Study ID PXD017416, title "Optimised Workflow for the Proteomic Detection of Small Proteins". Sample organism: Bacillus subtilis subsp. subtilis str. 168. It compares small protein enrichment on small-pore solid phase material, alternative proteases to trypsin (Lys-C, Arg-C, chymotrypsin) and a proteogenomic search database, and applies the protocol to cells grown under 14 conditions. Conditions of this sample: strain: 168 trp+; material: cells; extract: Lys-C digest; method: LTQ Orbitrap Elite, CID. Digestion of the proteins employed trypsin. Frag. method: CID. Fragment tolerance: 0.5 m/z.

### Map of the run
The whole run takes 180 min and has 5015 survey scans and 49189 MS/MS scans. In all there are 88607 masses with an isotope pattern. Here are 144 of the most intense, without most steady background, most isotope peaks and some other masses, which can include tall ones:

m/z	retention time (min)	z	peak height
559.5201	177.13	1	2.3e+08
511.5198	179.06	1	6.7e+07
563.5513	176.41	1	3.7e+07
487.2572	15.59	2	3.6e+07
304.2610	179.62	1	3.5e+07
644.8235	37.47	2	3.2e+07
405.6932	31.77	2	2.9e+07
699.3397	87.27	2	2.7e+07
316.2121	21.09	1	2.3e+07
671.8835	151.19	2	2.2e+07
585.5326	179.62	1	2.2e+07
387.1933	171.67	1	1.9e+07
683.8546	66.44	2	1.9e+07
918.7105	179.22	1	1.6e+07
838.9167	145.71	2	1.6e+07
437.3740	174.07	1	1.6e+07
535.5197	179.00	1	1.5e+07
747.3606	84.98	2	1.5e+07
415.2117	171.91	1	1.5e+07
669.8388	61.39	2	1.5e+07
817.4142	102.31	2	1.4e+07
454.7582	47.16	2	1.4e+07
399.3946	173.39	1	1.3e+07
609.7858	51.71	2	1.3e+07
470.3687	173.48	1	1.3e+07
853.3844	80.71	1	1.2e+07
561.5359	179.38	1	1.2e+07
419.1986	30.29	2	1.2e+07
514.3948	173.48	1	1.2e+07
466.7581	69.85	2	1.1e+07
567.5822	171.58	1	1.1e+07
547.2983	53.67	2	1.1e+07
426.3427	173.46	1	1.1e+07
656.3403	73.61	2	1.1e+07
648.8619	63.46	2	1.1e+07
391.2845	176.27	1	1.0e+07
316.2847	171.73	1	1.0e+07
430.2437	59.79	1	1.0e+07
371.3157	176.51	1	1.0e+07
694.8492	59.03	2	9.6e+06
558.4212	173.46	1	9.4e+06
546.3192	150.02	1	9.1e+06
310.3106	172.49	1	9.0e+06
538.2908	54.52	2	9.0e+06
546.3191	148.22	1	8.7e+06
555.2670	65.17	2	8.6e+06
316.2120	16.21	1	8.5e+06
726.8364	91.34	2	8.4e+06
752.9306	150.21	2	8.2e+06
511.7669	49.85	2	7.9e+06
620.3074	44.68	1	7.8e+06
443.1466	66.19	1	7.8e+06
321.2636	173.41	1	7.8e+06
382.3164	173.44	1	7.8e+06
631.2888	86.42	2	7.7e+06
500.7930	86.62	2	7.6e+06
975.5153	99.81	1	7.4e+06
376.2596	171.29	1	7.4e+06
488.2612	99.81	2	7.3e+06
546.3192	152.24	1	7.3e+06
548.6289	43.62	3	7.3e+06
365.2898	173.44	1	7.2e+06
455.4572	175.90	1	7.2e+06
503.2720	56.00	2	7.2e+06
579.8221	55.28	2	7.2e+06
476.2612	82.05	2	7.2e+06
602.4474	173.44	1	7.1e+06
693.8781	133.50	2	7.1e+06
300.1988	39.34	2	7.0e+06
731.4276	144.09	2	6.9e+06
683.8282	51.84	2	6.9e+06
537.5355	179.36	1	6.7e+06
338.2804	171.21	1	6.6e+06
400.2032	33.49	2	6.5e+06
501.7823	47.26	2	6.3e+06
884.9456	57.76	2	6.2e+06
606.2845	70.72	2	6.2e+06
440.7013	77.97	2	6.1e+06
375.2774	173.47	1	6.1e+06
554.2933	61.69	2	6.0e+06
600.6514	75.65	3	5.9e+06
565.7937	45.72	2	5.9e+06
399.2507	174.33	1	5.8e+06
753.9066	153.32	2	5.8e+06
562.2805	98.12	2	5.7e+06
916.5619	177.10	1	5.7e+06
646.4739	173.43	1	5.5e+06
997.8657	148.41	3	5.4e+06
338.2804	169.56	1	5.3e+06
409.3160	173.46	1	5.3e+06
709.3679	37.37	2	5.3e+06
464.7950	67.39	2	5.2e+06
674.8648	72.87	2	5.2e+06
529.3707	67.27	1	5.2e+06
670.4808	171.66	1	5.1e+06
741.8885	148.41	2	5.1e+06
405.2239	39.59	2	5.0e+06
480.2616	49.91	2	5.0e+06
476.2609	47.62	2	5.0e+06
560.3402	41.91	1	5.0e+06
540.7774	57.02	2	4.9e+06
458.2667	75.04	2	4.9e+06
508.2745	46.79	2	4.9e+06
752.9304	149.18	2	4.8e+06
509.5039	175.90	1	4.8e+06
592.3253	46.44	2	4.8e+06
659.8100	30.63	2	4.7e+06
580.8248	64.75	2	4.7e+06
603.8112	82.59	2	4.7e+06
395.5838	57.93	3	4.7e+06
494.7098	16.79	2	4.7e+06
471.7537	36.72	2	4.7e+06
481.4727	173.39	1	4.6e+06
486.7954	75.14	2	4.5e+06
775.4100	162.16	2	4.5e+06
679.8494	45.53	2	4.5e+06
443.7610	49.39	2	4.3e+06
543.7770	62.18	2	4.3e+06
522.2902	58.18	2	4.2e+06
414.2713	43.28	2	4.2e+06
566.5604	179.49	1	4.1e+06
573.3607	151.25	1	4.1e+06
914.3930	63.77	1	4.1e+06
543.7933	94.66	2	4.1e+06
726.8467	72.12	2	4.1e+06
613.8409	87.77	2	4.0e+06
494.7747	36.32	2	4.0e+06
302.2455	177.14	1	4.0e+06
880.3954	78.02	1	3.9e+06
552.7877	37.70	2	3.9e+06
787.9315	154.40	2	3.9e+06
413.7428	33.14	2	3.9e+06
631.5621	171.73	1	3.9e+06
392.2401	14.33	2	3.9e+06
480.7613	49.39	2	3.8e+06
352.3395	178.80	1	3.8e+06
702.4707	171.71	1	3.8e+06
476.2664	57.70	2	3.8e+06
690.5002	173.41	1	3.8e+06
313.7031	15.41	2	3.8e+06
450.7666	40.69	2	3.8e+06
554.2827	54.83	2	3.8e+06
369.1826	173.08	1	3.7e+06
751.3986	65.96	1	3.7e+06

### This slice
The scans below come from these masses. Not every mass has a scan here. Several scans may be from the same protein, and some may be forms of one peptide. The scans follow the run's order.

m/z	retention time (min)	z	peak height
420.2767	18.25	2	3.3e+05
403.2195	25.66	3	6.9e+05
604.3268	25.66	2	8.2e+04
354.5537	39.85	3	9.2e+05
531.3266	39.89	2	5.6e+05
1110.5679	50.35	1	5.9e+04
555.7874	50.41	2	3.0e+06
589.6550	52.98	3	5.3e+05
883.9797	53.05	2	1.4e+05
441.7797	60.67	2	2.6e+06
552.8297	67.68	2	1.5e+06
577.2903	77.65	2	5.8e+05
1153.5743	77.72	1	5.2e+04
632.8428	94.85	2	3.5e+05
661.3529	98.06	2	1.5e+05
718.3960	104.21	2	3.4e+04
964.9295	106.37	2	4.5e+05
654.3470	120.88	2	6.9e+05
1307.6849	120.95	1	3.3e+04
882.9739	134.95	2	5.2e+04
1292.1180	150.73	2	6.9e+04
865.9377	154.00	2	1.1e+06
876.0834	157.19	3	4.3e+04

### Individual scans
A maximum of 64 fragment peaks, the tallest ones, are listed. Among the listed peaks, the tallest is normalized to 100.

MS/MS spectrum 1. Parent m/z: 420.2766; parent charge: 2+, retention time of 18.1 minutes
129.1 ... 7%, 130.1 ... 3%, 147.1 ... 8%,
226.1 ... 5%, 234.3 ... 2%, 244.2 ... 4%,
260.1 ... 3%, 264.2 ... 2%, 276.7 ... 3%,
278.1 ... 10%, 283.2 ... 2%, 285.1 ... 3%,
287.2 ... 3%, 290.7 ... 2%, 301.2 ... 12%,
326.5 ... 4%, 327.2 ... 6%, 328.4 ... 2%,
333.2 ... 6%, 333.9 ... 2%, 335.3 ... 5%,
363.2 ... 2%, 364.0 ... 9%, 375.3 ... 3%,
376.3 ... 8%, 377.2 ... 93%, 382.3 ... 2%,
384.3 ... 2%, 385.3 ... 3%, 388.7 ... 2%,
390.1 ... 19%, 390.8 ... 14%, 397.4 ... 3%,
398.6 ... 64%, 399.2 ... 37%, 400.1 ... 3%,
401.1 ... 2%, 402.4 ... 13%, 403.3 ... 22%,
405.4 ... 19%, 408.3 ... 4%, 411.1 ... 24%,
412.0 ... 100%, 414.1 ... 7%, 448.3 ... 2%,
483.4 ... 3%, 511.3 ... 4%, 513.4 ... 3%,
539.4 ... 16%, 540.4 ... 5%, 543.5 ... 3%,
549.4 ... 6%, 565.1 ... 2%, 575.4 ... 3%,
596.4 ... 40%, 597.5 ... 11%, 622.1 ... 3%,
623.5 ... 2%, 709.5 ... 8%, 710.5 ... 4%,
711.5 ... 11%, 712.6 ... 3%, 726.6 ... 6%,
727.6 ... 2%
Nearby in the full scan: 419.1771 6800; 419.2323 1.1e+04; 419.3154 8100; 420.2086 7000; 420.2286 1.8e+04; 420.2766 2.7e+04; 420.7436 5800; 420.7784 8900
Proposed peptide: IGRVLGPK
Certainty: confident, 99%
Protein: Large ribosomal subunit protein uL1 (rplA, Q06797)
Assignments: 596.4 b6+ | 411.1 parent-H2O++ | 539.4 b5+ | 301.2 y3+ | 597.5 b6+ isotope | 364.0 y7++ | 147.1 y1+ | 129.1 y1-H2O+ | 327.2 b3+ | 540.4 b5+ isotope | 244.2 y2+ | 408.3 b4-H2O+ | 513.4 y5+ | 283.2 y3-H2O+

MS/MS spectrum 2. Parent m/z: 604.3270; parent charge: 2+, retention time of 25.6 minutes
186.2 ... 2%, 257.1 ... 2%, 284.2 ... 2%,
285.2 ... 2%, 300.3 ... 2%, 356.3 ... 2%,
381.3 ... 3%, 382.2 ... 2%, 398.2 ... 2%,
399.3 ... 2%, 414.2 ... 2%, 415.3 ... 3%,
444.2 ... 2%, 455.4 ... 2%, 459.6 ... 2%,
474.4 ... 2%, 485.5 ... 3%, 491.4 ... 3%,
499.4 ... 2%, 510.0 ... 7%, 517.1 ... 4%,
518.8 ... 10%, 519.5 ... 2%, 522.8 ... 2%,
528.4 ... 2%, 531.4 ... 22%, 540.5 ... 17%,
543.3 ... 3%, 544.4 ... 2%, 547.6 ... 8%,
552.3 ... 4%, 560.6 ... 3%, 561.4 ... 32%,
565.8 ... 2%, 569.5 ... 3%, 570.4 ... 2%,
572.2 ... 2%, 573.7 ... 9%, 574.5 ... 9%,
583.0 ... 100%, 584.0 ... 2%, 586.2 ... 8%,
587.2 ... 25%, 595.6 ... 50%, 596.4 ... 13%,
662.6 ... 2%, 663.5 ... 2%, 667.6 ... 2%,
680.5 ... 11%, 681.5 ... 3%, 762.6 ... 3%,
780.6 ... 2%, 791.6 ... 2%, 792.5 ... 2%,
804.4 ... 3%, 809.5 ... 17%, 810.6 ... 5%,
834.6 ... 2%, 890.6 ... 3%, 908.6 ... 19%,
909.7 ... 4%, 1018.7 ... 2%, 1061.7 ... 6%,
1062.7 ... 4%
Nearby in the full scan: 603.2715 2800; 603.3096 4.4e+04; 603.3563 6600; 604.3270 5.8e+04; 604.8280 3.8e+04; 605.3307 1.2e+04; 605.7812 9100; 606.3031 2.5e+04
Proposed peptide: (carb)-AGKVEYRVDK
Certainty: fairly confident, 85%
Protein: Large ribosomal subunit protein uL1 (rplA, Q06797)
Assignments: 595.6 parent-H2O++ | 531.4 b9++ | 908.6 y7+ | 809.5 y6+ | 680.5 y5+ | 518.8 y8++ | 547.6 y9++ | 1061.7 b9+ | 810.6 y6+ isotope | 909.7 y7+ isotope | 1062.7 b9+ isotope | 681.5 y5+ isotope | 890.6 y7-H2O+ | 381.3 b4-H2O+ | 791.6 y6-H2O+ | 399.3 b4+ | 528.4 b5+ | 300.3 b3+

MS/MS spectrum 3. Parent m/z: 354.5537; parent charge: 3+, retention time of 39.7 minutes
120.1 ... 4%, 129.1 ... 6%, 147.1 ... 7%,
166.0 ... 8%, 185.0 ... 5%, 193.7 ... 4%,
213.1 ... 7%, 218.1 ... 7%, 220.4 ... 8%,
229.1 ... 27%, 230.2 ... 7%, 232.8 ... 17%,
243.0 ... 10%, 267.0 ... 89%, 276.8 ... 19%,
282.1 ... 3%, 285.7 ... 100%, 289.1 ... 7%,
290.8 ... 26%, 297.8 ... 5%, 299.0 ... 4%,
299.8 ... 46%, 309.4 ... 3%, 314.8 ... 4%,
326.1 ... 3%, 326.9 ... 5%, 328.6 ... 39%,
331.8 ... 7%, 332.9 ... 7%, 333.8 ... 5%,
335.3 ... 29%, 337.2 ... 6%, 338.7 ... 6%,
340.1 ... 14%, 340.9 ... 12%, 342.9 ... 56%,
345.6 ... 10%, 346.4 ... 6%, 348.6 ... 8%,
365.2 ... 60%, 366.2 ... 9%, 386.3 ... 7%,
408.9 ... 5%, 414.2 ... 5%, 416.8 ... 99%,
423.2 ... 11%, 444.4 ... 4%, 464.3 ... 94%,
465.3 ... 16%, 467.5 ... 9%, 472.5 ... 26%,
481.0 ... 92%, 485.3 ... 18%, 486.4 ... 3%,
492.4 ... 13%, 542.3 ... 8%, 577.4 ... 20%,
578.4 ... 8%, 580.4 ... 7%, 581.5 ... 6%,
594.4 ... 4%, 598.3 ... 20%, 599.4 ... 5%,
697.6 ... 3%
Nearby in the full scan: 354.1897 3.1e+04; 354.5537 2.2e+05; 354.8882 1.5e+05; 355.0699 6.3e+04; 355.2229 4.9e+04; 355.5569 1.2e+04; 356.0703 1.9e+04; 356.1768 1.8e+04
Proposed peptide: TQRVLVFAK
Certainty: confident, 99%
Protein: Large ribosomal subunit protein uL1 (rplA, Q06797)
Assignments: 416.8 y7++ | 464.3 y4+ | 481.0 y8++ | 365.2 y3+ | 299.8 b5++ | 290.8 b5-H2O++ | 577.4 y5+ | 598.3 b5+ | 485.3 b4+ | 232.8 y4++ | 465.3 y4+ isotope | 423.2 b7++ | 243.0 b4++ | 366.2 y3+ isotope | 348.6 parent-H2O+++ | 578.4 y5+ isotope | 386.3 b3+ | 218.1 y2+ | 147.1 y1+ | 338.7 y6++ | 129.1 y1-H2O+ | 599.4 b5+ isotope | 120.1 Imm-F | 486.4 b4+ isotope

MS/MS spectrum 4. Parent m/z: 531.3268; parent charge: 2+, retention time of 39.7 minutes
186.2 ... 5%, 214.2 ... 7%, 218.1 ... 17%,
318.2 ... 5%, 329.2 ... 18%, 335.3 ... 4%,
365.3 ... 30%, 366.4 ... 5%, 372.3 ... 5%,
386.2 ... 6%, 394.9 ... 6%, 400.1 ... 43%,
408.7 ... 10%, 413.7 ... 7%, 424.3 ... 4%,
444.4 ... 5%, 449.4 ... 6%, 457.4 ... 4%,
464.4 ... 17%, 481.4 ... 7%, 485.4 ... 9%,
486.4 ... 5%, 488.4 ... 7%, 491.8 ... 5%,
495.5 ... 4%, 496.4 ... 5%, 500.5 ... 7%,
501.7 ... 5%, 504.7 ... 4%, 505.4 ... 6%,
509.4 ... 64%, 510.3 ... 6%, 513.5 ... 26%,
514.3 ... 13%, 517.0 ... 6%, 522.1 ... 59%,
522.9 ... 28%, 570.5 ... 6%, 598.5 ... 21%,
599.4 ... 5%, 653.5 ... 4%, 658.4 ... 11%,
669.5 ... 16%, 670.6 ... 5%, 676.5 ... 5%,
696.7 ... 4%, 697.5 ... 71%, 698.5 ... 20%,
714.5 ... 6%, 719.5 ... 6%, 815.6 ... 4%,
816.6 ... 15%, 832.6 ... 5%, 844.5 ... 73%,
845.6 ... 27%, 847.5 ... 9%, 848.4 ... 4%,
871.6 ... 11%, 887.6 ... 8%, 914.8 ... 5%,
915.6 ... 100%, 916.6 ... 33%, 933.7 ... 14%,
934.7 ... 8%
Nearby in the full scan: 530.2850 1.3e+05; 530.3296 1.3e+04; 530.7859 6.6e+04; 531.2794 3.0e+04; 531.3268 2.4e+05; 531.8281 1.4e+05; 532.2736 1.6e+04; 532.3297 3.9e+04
Same neutral mass as scan 3, in a different charge state and at about the same time. Recurring here: scan 3's b3+, b4+, b5+, y3+ and y4+.
Proposed peptide: TQRVLVFAK
Certainty: confident, 99%
Protein: Large ribosomal subunit protein uL1 (rplA, Q06797)
Assignments: 915.6 b8+ | 844.5 b7+ | 697.5 b6+ | 522.1 parent-H2O++ | 916.6 b8+ isotope | 365.3 y3+ | 845.6 b7+ isotope | 598.5 b5+ | 698.5 b6+ isotope | 464.4 y4+ | 669.5 a6+ | 485.4 b4+ | 887.6 a8+ | 570.5 a5+ | 386.2 b3+ | 676.5 y6+ | 599.4 b5+ isotope | 832.6 y7+ | 366.4 y3+ isotope | 457.4 a4+ | 815.6 y7-NH3+

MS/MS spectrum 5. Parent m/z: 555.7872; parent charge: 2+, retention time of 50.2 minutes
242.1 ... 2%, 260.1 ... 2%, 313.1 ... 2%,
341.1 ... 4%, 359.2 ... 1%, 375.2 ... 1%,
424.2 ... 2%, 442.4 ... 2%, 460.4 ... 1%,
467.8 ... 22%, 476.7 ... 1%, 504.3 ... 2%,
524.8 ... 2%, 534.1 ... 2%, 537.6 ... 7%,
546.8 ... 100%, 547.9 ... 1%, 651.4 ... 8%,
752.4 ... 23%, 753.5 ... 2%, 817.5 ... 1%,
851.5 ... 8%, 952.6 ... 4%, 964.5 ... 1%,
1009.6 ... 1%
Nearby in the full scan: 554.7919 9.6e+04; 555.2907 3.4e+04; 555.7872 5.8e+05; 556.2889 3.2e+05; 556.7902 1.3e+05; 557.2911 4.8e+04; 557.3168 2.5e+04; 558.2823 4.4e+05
Proposed peptide: TGTVTFEVEK
Certainty: confident, 99%
Protein: Large ribosomal subunit protein uL1 (rplA, Q06797)
Assignments: 546.8 parent-H2O++ | 752.4 y6+ | 467.8 y8-H2O++ | 851.5 y7+ | 651.4 y5+ | 341.1 b4-H2O+ | 952.6 y8+ | 242.1 b3-H2O+ | 260.1 b3+ | 442.4 b5-H2O+ | 753.5 y6+ isotope | 504.3 y4+ | 817.5 b8-H2O+ | 359.2 b4+ | 964.5 b9+

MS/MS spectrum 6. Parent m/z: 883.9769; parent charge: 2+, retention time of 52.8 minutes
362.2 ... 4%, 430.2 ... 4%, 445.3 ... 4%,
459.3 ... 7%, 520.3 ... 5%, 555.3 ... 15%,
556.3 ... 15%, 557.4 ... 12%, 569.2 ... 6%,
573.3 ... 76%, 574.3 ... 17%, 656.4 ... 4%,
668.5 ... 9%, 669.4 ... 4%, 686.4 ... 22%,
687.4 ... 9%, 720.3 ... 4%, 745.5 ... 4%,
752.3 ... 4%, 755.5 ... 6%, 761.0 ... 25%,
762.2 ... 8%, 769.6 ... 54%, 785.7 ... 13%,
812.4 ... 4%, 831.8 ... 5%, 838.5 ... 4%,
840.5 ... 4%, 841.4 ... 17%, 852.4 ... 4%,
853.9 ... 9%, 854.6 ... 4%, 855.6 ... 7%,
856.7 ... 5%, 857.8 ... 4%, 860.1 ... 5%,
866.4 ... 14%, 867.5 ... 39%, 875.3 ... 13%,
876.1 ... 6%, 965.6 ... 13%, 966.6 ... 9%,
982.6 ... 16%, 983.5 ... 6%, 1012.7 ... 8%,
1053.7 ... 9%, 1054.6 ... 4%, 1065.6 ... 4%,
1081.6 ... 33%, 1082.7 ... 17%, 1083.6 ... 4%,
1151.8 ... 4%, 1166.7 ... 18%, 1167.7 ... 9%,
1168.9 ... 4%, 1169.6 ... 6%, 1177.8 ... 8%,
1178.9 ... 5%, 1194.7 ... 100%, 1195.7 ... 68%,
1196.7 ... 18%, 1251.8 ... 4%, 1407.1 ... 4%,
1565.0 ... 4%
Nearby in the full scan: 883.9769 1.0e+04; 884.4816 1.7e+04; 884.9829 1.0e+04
Proposed peptide: NDQQIRGAVVLPNGTGK
Certainty: confident, 99%
Protein: Large ribosomal subunit protein uL1 (rplA, Q06797)
Assignments: 1194.7 b11+ | 573.3 y6+ | 1195.7 b11+ isotope | 769.6 y15++ | 867.5 y9-NH3+ | 1081.6 b10+ | 686.4 y7+ | 1166.7 a11+ | 1082.7 b10+ isotope | 574.3 y6+ isotope | 982.6 b9+ | 556.3 y6-NH3+ | 555.3 y6-H2O+ | 866.4 b8-NH3+ | 875.3 parent-H2O++ | 785.7 y8+ | 965.6 b9-NH3+ | 1053.7 a10+ | 966.6 b9-NH3+ isotope | 687.4 y7+ isotope | 668.5 y7-H2O+ | 1177.8 b11-NH3+ | 1012.7 y11+ | 459.3 y5-NH3+ | 983.5 b9+ isotope | 755.5 b6+ | 1178.9 b11-NH3+ isotope | 1151.8 y12-NH3+ | 812.4 b7+ | 362.2 y4+

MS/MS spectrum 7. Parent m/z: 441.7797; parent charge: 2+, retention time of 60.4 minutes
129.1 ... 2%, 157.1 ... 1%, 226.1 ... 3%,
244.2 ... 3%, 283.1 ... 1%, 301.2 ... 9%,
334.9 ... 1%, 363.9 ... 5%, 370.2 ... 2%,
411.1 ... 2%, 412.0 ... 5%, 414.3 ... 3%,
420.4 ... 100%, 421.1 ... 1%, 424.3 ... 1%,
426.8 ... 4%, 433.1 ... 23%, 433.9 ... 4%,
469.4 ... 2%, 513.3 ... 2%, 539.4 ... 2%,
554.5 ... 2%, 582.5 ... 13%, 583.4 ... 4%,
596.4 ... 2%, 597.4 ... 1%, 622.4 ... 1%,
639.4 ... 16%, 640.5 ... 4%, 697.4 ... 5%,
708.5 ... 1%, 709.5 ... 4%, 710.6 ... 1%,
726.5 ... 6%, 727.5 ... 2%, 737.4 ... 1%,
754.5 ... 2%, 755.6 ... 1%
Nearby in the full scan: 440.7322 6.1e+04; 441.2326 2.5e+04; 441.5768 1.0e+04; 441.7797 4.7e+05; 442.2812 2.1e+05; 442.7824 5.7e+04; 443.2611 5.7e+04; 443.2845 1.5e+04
Relative to scan 1, the neutral mass is about 43.01 Da heavier. The peaks in common include scan 1's y2+, y3+, y5+ and y7++. Moved by the same mass: scan 1's b3+ to 370.2, b5+ to 582.5, b6+ to 639.4.
Proposed peptide: (carb)-IGRVLGPK
Certainty: fairly confident, 85%
Protein: Large ribosomal subunit protein uL1 (rplA, Q06797)
Assignments: 639.4 b6+ | 582.5 b5+ | 301.2 y3+ | 726.5 y7+ | 363.9 y7++ | 709.5 y7-NH3+ | 640.5 b6+ isotope | 583.4 b5+ isotope | 414.3 y4+ | 244.2 y2+ | 370.2 b3+ | 513.3 y5+ | 727.5 y7+ isotope | 710.6 y7-NH3+ isotope

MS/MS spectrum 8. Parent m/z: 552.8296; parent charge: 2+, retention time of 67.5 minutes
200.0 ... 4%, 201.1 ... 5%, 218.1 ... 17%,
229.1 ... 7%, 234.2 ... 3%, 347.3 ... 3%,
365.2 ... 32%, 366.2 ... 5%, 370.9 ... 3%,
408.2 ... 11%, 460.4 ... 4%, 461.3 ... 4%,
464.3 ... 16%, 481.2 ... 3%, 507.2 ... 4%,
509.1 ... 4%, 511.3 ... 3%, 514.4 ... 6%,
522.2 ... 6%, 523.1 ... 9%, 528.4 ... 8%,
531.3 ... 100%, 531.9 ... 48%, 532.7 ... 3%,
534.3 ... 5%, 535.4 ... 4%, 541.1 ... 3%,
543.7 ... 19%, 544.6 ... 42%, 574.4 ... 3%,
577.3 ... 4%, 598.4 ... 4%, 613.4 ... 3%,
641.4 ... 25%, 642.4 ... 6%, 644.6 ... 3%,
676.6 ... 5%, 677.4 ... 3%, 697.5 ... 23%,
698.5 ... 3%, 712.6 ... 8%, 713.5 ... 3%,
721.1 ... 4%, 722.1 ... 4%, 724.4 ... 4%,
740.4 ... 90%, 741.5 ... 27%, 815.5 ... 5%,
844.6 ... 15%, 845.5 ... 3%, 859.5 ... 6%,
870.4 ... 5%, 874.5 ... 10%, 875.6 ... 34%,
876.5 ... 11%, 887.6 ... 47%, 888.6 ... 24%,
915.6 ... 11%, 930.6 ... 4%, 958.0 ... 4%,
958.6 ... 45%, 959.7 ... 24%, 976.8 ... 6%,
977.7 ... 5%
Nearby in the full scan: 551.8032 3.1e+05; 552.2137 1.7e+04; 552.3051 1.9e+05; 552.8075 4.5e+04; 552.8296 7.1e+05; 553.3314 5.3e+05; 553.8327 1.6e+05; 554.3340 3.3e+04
Relative to scan 3, this peptide measures about 43.01 Da heavier. Shared peaks include that scan's y2+, y3+, y4+ and y5+. Shifted by that mass: scan 3's b4+ to 528.4, b5+ to 641.4.
Proposed peptide: (carb)-TQRVLVFAK
Certainty: leaning, 80%
Protein: Large ribosomal subunit protein uL1 (rplA, Q06797), if the peptide is right
Assignments: 740.4 b6+ | 887.6 b7+ | 958.6 b8+ | 365.2 y3+ | 741.5 b6+ isotope | 641.4 b5+ | 959.7 b8+ isotope | 888.6 b7+ isotope | 543.7 parent-H2O++ | 218.1 y2+ | 464.3 y4+ | 528.4 b4+ | 642.4 b5+ isotope | 676.6 y6+ | 815.5 y7-NH3+ | 870.4 b7-NH3+ | 366.2 y3+ isotope | 930.6 a8+ | 577.3 y5+ | 347.3 y3-H2O+ | 511.3 b4-NH3+ | 613.4 a5+

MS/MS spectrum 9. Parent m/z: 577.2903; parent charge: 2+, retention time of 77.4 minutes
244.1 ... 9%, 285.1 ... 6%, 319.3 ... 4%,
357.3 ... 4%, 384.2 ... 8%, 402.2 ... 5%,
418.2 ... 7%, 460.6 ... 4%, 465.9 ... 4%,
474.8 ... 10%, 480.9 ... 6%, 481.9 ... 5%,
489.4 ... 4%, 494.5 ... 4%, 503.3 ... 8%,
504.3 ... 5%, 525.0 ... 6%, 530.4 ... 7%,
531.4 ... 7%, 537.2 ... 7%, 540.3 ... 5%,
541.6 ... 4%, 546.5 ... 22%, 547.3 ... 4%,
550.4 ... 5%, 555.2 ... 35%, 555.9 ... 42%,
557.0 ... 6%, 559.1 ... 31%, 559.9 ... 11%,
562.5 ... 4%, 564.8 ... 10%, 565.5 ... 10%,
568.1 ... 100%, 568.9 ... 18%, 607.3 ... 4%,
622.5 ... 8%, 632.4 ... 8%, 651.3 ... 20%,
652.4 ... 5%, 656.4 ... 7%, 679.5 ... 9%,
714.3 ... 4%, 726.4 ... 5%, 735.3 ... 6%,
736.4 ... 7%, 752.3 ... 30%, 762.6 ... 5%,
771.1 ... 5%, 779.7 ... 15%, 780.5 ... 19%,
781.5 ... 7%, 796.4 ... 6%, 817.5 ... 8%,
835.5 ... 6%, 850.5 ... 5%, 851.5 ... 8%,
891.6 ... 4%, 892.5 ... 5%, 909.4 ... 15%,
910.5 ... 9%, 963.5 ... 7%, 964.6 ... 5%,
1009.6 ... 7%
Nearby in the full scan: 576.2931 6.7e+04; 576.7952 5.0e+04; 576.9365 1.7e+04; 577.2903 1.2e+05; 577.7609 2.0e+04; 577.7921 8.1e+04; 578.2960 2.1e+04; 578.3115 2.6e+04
Against scan 5, the neutral mass is about 43.01 Da heavier. The peaks in common include that scan's y5+, y6+ and y7+. Moved by the same mass: scan 5's b4+ to 402.2.
Proposed peptide: (carb)-TGTVTFEVEK
Certainty: fairly confident, 85%
Protein: Large ribosomal subunit protein uL1 (rplA, Q06797)
Assignments: 568.1 parent-H2O++ | 752.3 y6+ | 651.3 y5+ | 503.3 b5+ | 851.5 y7+ | 384.2 b4-H2O+ | 632.4 b6-H2O+ | 1009.6 y9+ | 735.3 y6-NH3+ | 285.1 b3-H2O+ | 402.2 b4+ | 652.4 y5+ isotope | 357.3 y3-H2O+

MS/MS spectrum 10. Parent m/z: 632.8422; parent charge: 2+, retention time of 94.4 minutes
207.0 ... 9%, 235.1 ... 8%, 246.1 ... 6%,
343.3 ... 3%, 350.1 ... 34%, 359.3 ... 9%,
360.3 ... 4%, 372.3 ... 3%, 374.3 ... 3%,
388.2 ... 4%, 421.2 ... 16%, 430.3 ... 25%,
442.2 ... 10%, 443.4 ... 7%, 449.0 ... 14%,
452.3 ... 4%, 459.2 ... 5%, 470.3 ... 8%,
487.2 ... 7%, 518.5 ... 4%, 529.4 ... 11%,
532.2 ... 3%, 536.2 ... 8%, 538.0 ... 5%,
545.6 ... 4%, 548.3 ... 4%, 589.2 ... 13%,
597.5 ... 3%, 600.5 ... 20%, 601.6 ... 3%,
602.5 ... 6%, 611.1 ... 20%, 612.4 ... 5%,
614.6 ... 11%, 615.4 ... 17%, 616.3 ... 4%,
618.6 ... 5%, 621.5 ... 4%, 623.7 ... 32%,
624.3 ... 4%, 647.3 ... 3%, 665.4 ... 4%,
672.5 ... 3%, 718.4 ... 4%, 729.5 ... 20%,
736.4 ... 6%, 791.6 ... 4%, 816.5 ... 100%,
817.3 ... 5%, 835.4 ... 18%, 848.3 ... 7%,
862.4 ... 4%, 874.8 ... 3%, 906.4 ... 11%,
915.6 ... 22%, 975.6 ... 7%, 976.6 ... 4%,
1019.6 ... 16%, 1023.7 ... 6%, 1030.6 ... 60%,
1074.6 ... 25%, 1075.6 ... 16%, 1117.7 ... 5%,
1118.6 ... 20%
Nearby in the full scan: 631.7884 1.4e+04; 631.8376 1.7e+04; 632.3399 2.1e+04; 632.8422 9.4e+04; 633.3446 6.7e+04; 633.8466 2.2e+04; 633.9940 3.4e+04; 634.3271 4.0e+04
Proposed peptide: AYDVSEAVALVK
Certainty: confident, 99%
Protein: Large ribosomal subunit protein uL1 (rplA, Q06797)
Assignments: 816.5 y8+ | 1030.6 y10+ | 350.1 b3+ | 623.7 parent-H2O++ | 430.3 y4+ | 915.6 y9+ | 600.5 y6+ | 1118.6 b11+ | 729.5 y7+ | 835.4 b8+ | 1019.6 b10+ | 421.2 a4+ | 529.4 y5+ | 906.4 b9+ | 207.0 a2+ | 359.3 y3+ | 235.1 b2+ | 536.2 b5+ | 246.1 y2+ | 736.4 b7+ | 718.4 b7-H2O+ | 665.4 b6+ | 601.6 y6+ isotope | 597.5 y11++ | 647.3 b6-H2O+

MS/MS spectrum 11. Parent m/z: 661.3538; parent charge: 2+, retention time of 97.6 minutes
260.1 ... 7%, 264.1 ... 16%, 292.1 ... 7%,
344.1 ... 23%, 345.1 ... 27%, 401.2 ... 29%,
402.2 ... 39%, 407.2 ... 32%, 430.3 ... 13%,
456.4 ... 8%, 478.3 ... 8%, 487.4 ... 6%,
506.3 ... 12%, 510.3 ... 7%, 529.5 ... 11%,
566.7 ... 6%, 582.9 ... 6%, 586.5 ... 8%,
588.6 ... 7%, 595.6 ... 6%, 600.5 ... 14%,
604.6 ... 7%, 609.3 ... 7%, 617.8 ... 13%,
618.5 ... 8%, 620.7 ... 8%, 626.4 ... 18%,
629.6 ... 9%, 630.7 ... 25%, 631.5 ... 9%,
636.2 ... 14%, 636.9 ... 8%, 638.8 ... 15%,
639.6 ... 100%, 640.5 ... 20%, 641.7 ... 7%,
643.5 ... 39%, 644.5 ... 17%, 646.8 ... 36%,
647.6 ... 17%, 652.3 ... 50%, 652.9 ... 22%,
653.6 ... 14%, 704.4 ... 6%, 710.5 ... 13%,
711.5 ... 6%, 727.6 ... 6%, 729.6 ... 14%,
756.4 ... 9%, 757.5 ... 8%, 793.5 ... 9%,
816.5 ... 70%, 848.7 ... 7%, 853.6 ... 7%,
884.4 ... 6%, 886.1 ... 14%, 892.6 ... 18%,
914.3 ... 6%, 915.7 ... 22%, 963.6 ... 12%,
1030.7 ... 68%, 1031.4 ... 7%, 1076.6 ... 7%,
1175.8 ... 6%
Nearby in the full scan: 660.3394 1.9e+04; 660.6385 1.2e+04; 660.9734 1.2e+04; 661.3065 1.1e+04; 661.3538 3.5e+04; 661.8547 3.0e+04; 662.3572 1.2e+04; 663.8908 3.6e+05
Relative to scan 10, the neutral mass is about 57.02 Da heavier. The peaks in common include scan 10's y4+, y5+, y6+, y7+, y8+, y9+ and y10+. Shifted by that mass: that scan's b2+ to 292.1, b3+ to 407.2, b7+ to 793.5, b8+ to 892.6, b9+ to 963.6.
Proposed peptide: (cam)-AYDVSEAVALVK
Certainty: tentative, 50%
Protein: Large ribosomal subunit protein uL1 (rplA, Q06797), if the peptide is right
Assignments: 816.5 y8+ | 1030.7 y10+ | 652.3 parent-H2O++ | 407.2 b3+ | 915.7 y9+ | 892.6 b8+ | 264.1 a2+ | 729.6 y7+ | 600.5 y6+ | 430.3 y4+ | 506.3 b4+ | 963.6 b9+ | 529.5 y5+ | 793.5 b7+ | 478.3 a4+ | 292.1 b2+ | 1076.6 b10+ | 704.4 b6-H2O+

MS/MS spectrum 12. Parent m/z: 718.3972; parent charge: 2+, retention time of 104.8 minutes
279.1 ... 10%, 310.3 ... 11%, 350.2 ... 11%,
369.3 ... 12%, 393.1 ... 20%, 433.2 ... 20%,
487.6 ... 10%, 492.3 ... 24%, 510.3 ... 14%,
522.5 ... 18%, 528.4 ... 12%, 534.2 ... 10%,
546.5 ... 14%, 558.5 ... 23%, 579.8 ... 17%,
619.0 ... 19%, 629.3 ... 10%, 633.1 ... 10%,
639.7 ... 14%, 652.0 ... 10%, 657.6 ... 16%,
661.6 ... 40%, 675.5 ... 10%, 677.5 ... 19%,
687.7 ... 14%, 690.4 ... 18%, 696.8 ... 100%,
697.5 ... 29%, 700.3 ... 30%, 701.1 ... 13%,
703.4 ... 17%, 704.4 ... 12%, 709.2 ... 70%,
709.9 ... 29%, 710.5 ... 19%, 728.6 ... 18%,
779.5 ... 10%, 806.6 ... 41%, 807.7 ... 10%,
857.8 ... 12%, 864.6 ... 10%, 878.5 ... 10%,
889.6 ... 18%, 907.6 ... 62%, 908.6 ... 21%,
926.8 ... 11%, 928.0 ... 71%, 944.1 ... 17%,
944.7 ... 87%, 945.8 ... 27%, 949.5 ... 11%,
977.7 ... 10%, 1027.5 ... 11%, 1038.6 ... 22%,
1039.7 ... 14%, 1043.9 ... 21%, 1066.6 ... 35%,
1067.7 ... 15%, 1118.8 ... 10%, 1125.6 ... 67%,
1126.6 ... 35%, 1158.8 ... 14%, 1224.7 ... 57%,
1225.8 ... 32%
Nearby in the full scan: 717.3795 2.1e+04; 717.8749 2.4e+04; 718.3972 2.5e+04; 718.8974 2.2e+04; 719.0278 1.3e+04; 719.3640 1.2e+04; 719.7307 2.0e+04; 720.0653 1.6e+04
Proposed peptide: (carb)-AYDVSEAVALVKK
Certainty: fairly confident, 85%
Protein: Large ribosomal subunit protein uL1 (rplA, Q06797)
Assignments: 944.7 y9+ | 709.2 parent-H2O++ | 661.6 y12++ | 945.8 y9+ isotope | 492.3 b4+ | 558.5 y5+ | 1043.9 y10+ | 393.1 b3+ | 690.4 b6-H2O+ | 728.6 y7+ | 522.5 y10++ | 657.6 y6+ | 1158.8 y11+ | 949.5 b9+ | 878.5 b8+ | 779.5 b7+

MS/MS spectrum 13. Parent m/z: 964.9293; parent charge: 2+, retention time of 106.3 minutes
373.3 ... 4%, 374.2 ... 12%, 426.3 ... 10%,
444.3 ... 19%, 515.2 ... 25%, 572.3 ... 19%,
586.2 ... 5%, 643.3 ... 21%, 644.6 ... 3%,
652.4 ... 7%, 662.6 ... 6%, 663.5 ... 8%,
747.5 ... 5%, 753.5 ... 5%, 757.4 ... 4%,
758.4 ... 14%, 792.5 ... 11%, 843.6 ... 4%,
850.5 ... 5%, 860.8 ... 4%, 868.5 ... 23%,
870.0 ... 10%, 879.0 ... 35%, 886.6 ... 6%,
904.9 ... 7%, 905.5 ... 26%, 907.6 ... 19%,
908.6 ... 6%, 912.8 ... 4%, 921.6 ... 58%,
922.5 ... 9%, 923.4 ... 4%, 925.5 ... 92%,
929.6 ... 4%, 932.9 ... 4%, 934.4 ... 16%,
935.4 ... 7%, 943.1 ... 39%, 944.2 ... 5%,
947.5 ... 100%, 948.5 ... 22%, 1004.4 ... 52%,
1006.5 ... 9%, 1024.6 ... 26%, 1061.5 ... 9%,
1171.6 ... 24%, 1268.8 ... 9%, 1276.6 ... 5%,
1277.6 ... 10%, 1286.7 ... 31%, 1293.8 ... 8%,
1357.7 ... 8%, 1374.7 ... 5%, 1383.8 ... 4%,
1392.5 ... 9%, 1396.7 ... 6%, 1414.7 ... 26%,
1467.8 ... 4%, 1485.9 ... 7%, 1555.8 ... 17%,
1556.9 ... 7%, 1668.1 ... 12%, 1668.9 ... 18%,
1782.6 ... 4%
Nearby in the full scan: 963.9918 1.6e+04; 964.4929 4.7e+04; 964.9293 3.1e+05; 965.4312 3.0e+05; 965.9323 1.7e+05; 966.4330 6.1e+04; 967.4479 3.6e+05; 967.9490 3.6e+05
Proposed peptide: (carb)-EAEAAGADFVGDTDYINK
Certainty: fairly confident, 90%
Protein: Large ribosomal subunit protein uL1 (rplA, Q06797)
Assignments: 925.5 y8+ | 1004.4 b10+ | 879.0 y17++ | 1286.7 y11+ | 905.5 b9+ | 1024.6 y9+ | 1414.7 y13+ | 515.2 b5+ | 1171.6 y10+ | 868.5 y7+ | 643.3 b7+ | 444.3 b4+ | 572.3 b6+ | 907.6 y8-H2O+ | 1668.9 b16+ or y16-NH3+ | 1555.8 b15+ | 758.4 b8+ | 374.2 y3+ | 1277.6 b13+ | 426.3 b4-H2O+ | 870.0 y17-H2O++ | 1006.5 y9-H2O+ | 1392.5 b14+ | 1061.5 b11+ | 1357.7 y12+ | 652.4 y5+ | 1485.9 y14+ | 1396.7 y13-H2O+ | 753.5 y6+ | 1374.7 b14-H2O+ | 850.5 y7-H2O+ | 1467.8 y14-H2O+ | 373.3 b3+ | 843.6 y16++

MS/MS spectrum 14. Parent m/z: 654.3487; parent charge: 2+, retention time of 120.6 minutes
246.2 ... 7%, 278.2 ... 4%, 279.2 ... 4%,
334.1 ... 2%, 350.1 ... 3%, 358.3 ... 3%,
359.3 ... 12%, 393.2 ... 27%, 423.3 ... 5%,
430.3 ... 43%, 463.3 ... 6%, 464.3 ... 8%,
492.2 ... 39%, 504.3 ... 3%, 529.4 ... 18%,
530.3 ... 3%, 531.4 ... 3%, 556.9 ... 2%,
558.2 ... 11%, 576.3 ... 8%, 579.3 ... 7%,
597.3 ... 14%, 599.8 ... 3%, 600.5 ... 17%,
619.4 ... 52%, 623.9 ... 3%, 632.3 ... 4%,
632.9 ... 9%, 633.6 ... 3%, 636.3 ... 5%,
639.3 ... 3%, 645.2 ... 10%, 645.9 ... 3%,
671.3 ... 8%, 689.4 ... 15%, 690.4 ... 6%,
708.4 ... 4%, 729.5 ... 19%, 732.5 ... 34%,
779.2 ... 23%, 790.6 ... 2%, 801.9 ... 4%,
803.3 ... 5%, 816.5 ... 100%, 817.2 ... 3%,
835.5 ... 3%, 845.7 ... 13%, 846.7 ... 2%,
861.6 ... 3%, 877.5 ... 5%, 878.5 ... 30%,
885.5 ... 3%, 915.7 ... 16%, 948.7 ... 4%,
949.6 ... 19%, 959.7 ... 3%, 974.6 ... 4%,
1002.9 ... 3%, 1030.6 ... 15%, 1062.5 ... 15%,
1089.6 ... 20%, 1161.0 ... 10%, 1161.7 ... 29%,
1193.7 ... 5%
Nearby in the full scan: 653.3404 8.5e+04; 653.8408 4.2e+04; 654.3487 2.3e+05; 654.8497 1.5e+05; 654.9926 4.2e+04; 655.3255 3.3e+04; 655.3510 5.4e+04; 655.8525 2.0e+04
Against scan 10, the neutral mass is about 43.01 Da heavier. Recurring here: scan 10's y4+, y5+, y6+, y7+, y8+, y9+, y10+ and y11++. Shifted by that mass: scan 10's b2+ to 278.2, b3+ to 393.2, b5+ to 579.3, b6+ to 708.4, b8+ to 878.5.
Proposed peptide: (carb)-AYDVSEAVALVK
Certainty: fairly confident, 90%
Protein: Large ribosomal subunit protein uL1 (rplA, Q06797)
Assignments: 816.5 y8+ | 430.3 y4+ | 492.2 b4+ | 878.5 b8+ | 1161.7 b11+ | 393.2 b3+ | 729.5 y7+ | 949.6 b9+ | 529.4 y5+ | 600.5 y6+ | 915.7 y9+ | 1030.6 y10+ | 1062.5 b10+ | 597.3 y11++ | 359.3 y3+ | 645.2 parent-H2O++ | 464.3 a4+ | 246.2 y2+ | 579.3 b5+ | 1193.7 y11+ | 278.2 b2+ | 708.4 b6+ | 530.3 y5+ isotope

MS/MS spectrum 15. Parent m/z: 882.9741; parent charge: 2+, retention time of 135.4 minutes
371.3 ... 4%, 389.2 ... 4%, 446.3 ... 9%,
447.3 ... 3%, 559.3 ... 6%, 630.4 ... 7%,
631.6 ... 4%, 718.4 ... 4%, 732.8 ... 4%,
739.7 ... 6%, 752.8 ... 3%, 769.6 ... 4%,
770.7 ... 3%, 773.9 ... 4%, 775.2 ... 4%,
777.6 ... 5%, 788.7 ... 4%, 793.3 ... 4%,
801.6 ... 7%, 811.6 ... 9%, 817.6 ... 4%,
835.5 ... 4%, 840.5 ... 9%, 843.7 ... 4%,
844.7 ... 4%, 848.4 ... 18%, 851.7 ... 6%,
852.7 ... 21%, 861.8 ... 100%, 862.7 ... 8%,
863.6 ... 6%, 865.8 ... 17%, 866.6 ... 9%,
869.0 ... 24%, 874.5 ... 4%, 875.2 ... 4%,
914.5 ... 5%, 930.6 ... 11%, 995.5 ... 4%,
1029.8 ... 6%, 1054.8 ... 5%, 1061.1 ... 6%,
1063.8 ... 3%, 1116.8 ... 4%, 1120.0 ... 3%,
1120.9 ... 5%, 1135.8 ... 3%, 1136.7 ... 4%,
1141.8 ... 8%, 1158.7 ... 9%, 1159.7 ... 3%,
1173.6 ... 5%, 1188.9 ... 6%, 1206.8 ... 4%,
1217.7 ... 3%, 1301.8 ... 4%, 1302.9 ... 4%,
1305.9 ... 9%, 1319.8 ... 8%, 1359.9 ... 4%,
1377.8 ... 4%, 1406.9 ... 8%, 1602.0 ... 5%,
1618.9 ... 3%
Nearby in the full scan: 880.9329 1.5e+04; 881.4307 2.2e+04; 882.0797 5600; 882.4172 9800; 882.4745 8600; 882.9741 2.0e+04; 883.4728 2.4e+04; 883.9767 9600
Relative to scan 5, the neutral mass is about 654.37 Da heavier. Shifted by that mass: scan 5's b9+ to 1618.9 (b15+ here), y4+ to 1158.7 (y10+ here), y5+ to 1305.9 (y11+ here), y6+ to 1406.9 (y12+ here).
Proposed peptide: TGTVTFEVEK(carb)AIGEIK
Certainty: fairly confident, 90%
Protein: Large ribosomal subunit protein uL1 (rplA, Q06797)
Assignments: 930.6 y8+ | 1305.9 y11+ | 446.3 y4+ | 1158.7 y10+ | 1319.8 b12+ | 1406.9 y12+ | 630.4 y6+ | 801.6 y7+ | 1029.8 y9+ | 1602.0 b15-NH3+ | 1301.8 b12-H2O+ | 389.2 y3+ | 1206.8 b11+ | 1359.9 b13-NH3+ | 835.5 b8+ | 718.4 b7-H2O+ | 371.3 y3-H2O+ | 817.6 b8-H2O+ | 1302.9 b12-H2O+ isotope | 1618.9 b15+ | 447.3 y4+ isotope | 1159.7 y10+ isotope

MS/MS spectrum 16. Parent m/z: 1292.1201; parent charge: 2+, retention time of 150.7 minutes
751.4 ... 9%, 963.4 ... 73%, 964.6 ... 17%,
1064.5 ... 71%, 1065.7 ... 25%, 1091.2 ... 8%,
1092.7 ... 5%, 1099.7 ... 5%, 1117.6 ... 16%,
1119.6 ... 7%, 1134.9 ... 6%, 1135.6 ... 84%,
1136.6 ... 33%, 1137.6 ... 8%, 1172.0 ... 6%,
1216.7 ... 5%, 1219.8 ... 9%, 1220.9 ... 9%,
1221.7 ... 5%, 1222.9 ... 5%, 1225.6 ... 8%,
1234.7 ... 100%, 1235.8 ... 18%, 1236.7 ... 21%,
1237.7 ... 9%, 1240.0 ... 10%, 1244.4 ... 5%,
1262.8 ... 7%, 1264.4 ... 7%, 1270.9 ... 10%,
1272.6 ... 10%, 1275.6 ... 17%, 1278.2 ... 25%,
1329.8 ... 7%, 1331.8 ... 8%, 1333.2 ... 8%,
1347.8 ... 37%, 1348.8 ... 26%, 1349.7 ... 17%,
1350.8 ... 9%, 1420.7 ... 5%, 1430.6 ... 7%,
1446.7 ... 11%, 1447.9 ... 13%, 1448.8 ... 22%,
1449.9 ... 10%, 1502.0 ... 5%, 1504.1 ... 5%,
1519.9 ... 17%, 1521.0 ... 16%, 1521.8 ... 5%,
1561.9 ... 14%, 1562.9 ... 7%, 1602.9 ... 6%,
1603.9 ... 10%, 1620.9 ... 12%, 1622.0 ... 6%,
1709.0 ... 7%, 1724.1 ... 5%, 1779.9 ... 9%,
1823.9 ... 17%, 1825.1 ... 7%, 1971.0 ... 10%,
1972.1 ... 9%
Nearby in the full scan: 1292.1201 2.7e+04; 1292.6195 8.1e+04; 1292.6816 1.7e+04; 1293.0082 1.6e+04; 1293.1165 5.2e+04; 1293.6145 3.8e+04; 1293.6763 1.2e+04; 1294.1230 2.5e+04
Proposed peptide: IQQGWFDFDVIVATPDMMGEVGK
Certainty: confident, 99%
Protein: Large ribosomal subunit protein uL1 (rplA, Q06797)
Assignments: 1234.7 y12+ | 1135.6 y11+ | 963.4 y9+ | 1064.5 y10+ | 1347.8 y13+ | 1136.6 y11+ isotope | 1348.8 y13+ isotope | 1065.7 y10+ isotope | 1448.8 b12+ | 1236.7 b10+ | 964.6 y9+ isotope | 1823.9 y17+ | 1519.9 b13+ | 1117.6 y11-H2O+ | 1521.0 b13+ isotope | 1561.9 y15+ | 1620.9 b14+ | 1446.7 y14+ | 1971.0 y18+ | 1449.9 b12+ isotope | 1603.9 b14-NH3+ | 1219.8 b10-NH3+ | 751.4 y7+ | 1220.9 b10-NH3+ isotope | 1972.1 y18+ isotope | 1237.7 b10+ isotope | 1137.6 b9+ | 1331.8 b11-H2O+ | 1119.6 b9-H2O+ | 1329.8 y13-H2O+ | 1709.0 y16+ | 1562.9 y15+ isotope | 1825.1 y17+ isotope | 1602.9 b14-H2O+ | 1622.0 b14+ isotope | 1216.7 y12-H2O+

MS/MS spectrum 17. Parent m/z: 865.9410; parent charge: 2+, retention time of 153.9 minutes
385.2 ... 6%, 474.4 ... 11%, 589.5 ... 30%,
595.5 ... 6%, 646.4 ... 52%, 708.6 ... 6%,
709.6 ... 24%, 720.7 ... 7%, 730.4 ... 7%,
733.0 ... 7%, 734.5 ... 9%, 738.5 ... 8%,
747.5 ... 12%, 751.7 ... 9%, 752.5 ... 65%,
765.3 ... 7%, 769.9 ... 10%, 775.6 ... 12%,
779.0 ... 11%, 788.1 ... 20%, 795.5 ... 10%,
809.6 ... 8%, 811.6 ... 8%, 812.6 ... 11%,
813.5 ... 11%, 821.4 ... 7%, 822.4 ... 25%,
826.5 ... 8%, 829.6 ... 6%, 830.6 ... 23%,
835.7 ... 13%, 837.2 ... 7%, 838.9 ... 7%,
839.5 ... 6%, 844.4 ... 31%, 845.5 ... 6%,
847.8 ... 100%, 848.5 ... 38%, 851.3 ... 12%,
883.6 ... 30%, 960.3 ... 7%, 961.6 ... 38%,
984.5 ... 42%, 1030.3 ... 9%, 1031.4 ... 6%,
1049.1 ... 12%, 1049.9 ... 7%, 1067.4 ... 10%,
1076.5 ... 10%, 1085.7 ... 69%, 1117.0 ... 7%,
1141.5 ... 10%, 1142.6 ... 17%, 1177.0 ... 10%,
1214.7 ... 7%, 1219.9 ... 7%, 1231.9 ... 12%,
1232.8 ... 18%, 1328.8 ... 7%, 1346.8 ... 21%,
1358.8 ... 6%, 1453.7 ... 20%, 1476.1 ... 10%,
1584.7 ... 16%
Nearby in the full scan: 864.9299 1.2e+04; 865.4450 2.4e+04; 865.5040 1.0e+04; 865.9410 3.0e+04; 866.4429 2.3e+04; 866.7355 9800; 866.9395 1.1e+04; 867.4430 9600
Proposed peptide: (carb)-LVENFTTMYDTILK
Certainty: fairly confident, 90%
Protein: Large ribosomal subunit protein uL1 (rplA, Q06797)
Assignments: 1085.7 y9+ | 752.5 y6+ | 646.4 b5+ | 984.5 y8+ | 848.5 b7+ | 961.6 b8-H2O+ | 589.5 y5+ | 883.6 y7+ | 830.6 b7-H2O+ | 1346.8 y11+ | 1453.7 b12-H2O+ | 788.1 y13++ | 1232.8 y10+ | 1142.6 b9+ | 747.5 b6+ | 779.0 y13-H2O++ | 474.4 y4+ | 734.5 y6-H2O+ | 738.5 y12++ | 730.4 b6-NH3+ | 1214.7 y10-H2O+ | 1328.8 y11-H2O+ | 1358.8 b11+ | 385.2 b3+

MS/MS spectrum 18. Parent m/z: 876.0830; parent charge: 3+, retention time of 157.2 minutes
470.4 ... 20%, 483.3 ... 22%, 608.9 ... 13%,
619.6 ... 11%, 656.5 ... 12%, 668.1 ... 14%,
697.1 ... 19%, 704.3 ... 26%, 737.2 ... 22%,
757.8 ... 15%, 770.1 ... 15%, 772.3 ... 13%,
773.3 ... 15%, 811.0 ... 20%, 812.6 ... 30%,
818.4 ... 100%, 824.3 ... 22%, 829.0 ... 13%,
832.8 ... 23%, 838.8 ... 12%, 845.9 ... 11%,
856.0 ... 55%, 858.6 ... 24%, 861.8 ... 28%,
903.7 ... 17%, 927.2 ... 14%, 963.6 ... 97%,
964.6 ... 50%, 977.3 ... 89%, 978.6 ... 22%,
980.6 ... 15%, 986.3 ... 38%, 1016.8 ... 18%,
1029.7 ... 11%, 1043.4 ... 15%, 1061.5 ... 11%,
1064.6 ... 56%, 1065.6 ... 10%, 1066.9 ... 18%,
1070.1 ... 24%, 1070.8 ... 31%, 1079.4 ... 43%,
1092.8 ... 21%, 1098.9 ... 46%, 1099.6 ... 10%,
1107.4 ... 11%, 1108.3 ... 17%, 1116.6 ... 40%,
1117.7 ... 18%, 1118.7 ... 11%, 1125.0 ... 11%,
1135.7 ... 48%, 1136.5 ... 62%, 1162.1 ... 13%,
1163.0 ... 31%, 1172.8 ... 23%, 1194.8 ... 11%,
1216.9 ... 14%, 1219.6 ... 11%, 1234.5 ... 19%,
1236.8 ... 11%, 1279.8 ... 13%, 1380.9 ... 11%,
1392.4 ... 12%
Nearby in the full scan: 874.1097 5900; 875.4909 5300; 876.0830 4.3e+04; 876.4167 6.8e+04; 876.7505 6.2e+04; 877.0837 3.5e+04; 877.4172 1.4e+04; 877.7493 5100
Proposed peptide: (carb)-IQQGWFDFDVIVATPDMMGEVGK
Certainty: doubtful, 35%
Protein: Large ribosomal subunit protein uL1 (rplA, Q06797), if the peptide is right
Assignments: 963.6 y9+ | 1064.6 y10+ | 964.6 y9+ isotope | 1135.7 y11+ | 1079.4 y19++ | 986.3 y18++ | 832.8 b14++ | 470.4 b4+ | 697.1 b11++ | 1279.8 b10+ | 656.5 b5+

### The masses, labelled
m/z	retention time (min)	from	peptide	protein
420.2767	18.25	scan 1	IGRVLGPK	rplA
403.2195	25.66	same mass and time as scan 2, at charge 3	(carb)-AGKVEYRVDK	rplA
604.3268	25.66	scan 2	(carb)-AGKVEYRVDK	rplA
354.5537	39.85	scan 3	TQRVLVFAK	rplA
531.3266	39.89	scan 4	TQRVLVFAK	rplA
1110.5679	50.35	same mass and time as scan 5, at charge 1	TGTVTFEVEK	rplA
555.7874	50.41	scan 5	TGTVTFEVEK	rplA
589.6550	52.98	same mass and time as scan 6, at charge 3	NDQQIRGAVVLPNGTGK	rplA
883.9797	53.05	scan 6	NDQQIRGAVVLPNGTGK	rplA
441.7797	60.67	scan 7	(carb)-IGRVLGPK	rplA
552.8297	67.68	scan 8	(carb)-TQRVLVFAK (uncertain)	rplA, if the peptide is right
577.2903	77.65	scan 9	(carb)-TGTVTFEVEK	rplA
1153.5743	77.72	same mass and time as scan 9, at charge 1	(carb)-TGTVTFEVEK	rplA
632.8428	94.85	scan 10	AYDVSEAVALVK	rplA
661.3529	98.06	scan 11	(cam)-AYDVSEAVALVK (uncertain)	rplA, if the peptide is right
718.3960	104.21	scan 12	(carb)-AYDVSEAVALVKK	rplA
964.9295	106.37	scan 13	(carb)-EAEAAGADFVGDTDYINK	rplA
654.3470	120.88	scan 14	(carb)-AYDVSEAVALVK	rplA
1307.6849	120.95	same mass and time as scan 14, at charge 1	(carb)-AYDVSEAVALVK	rplA
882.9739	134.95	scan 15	TGTVTFEVEK(carb)AIGEIK	rplA
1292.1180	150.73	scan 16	IQQGWFDFDVIVATPDMMGEVGK	rplA
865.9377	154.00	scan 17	(carb)-LVENFTTMYDTILK	rplA
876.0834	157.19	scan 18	(carb)-IQQGWFDFDVIVATPDMMGEVGK (only a guess)	rplA, if the peptide is right

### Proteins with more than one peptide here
- Scans 1, 2, 3, 4, 5, 6, 7, 9, 10, 12, 13, 14, 15, 16 and 17: 11 peptides of Large ribosomal subunit protein uL1 (rplA, Q06797). These scans cover residues 20-32, 55-80, 86-134, 142-167 and 185-198 of its 232 residues. Scans 8, 11 and 18 may belong here too.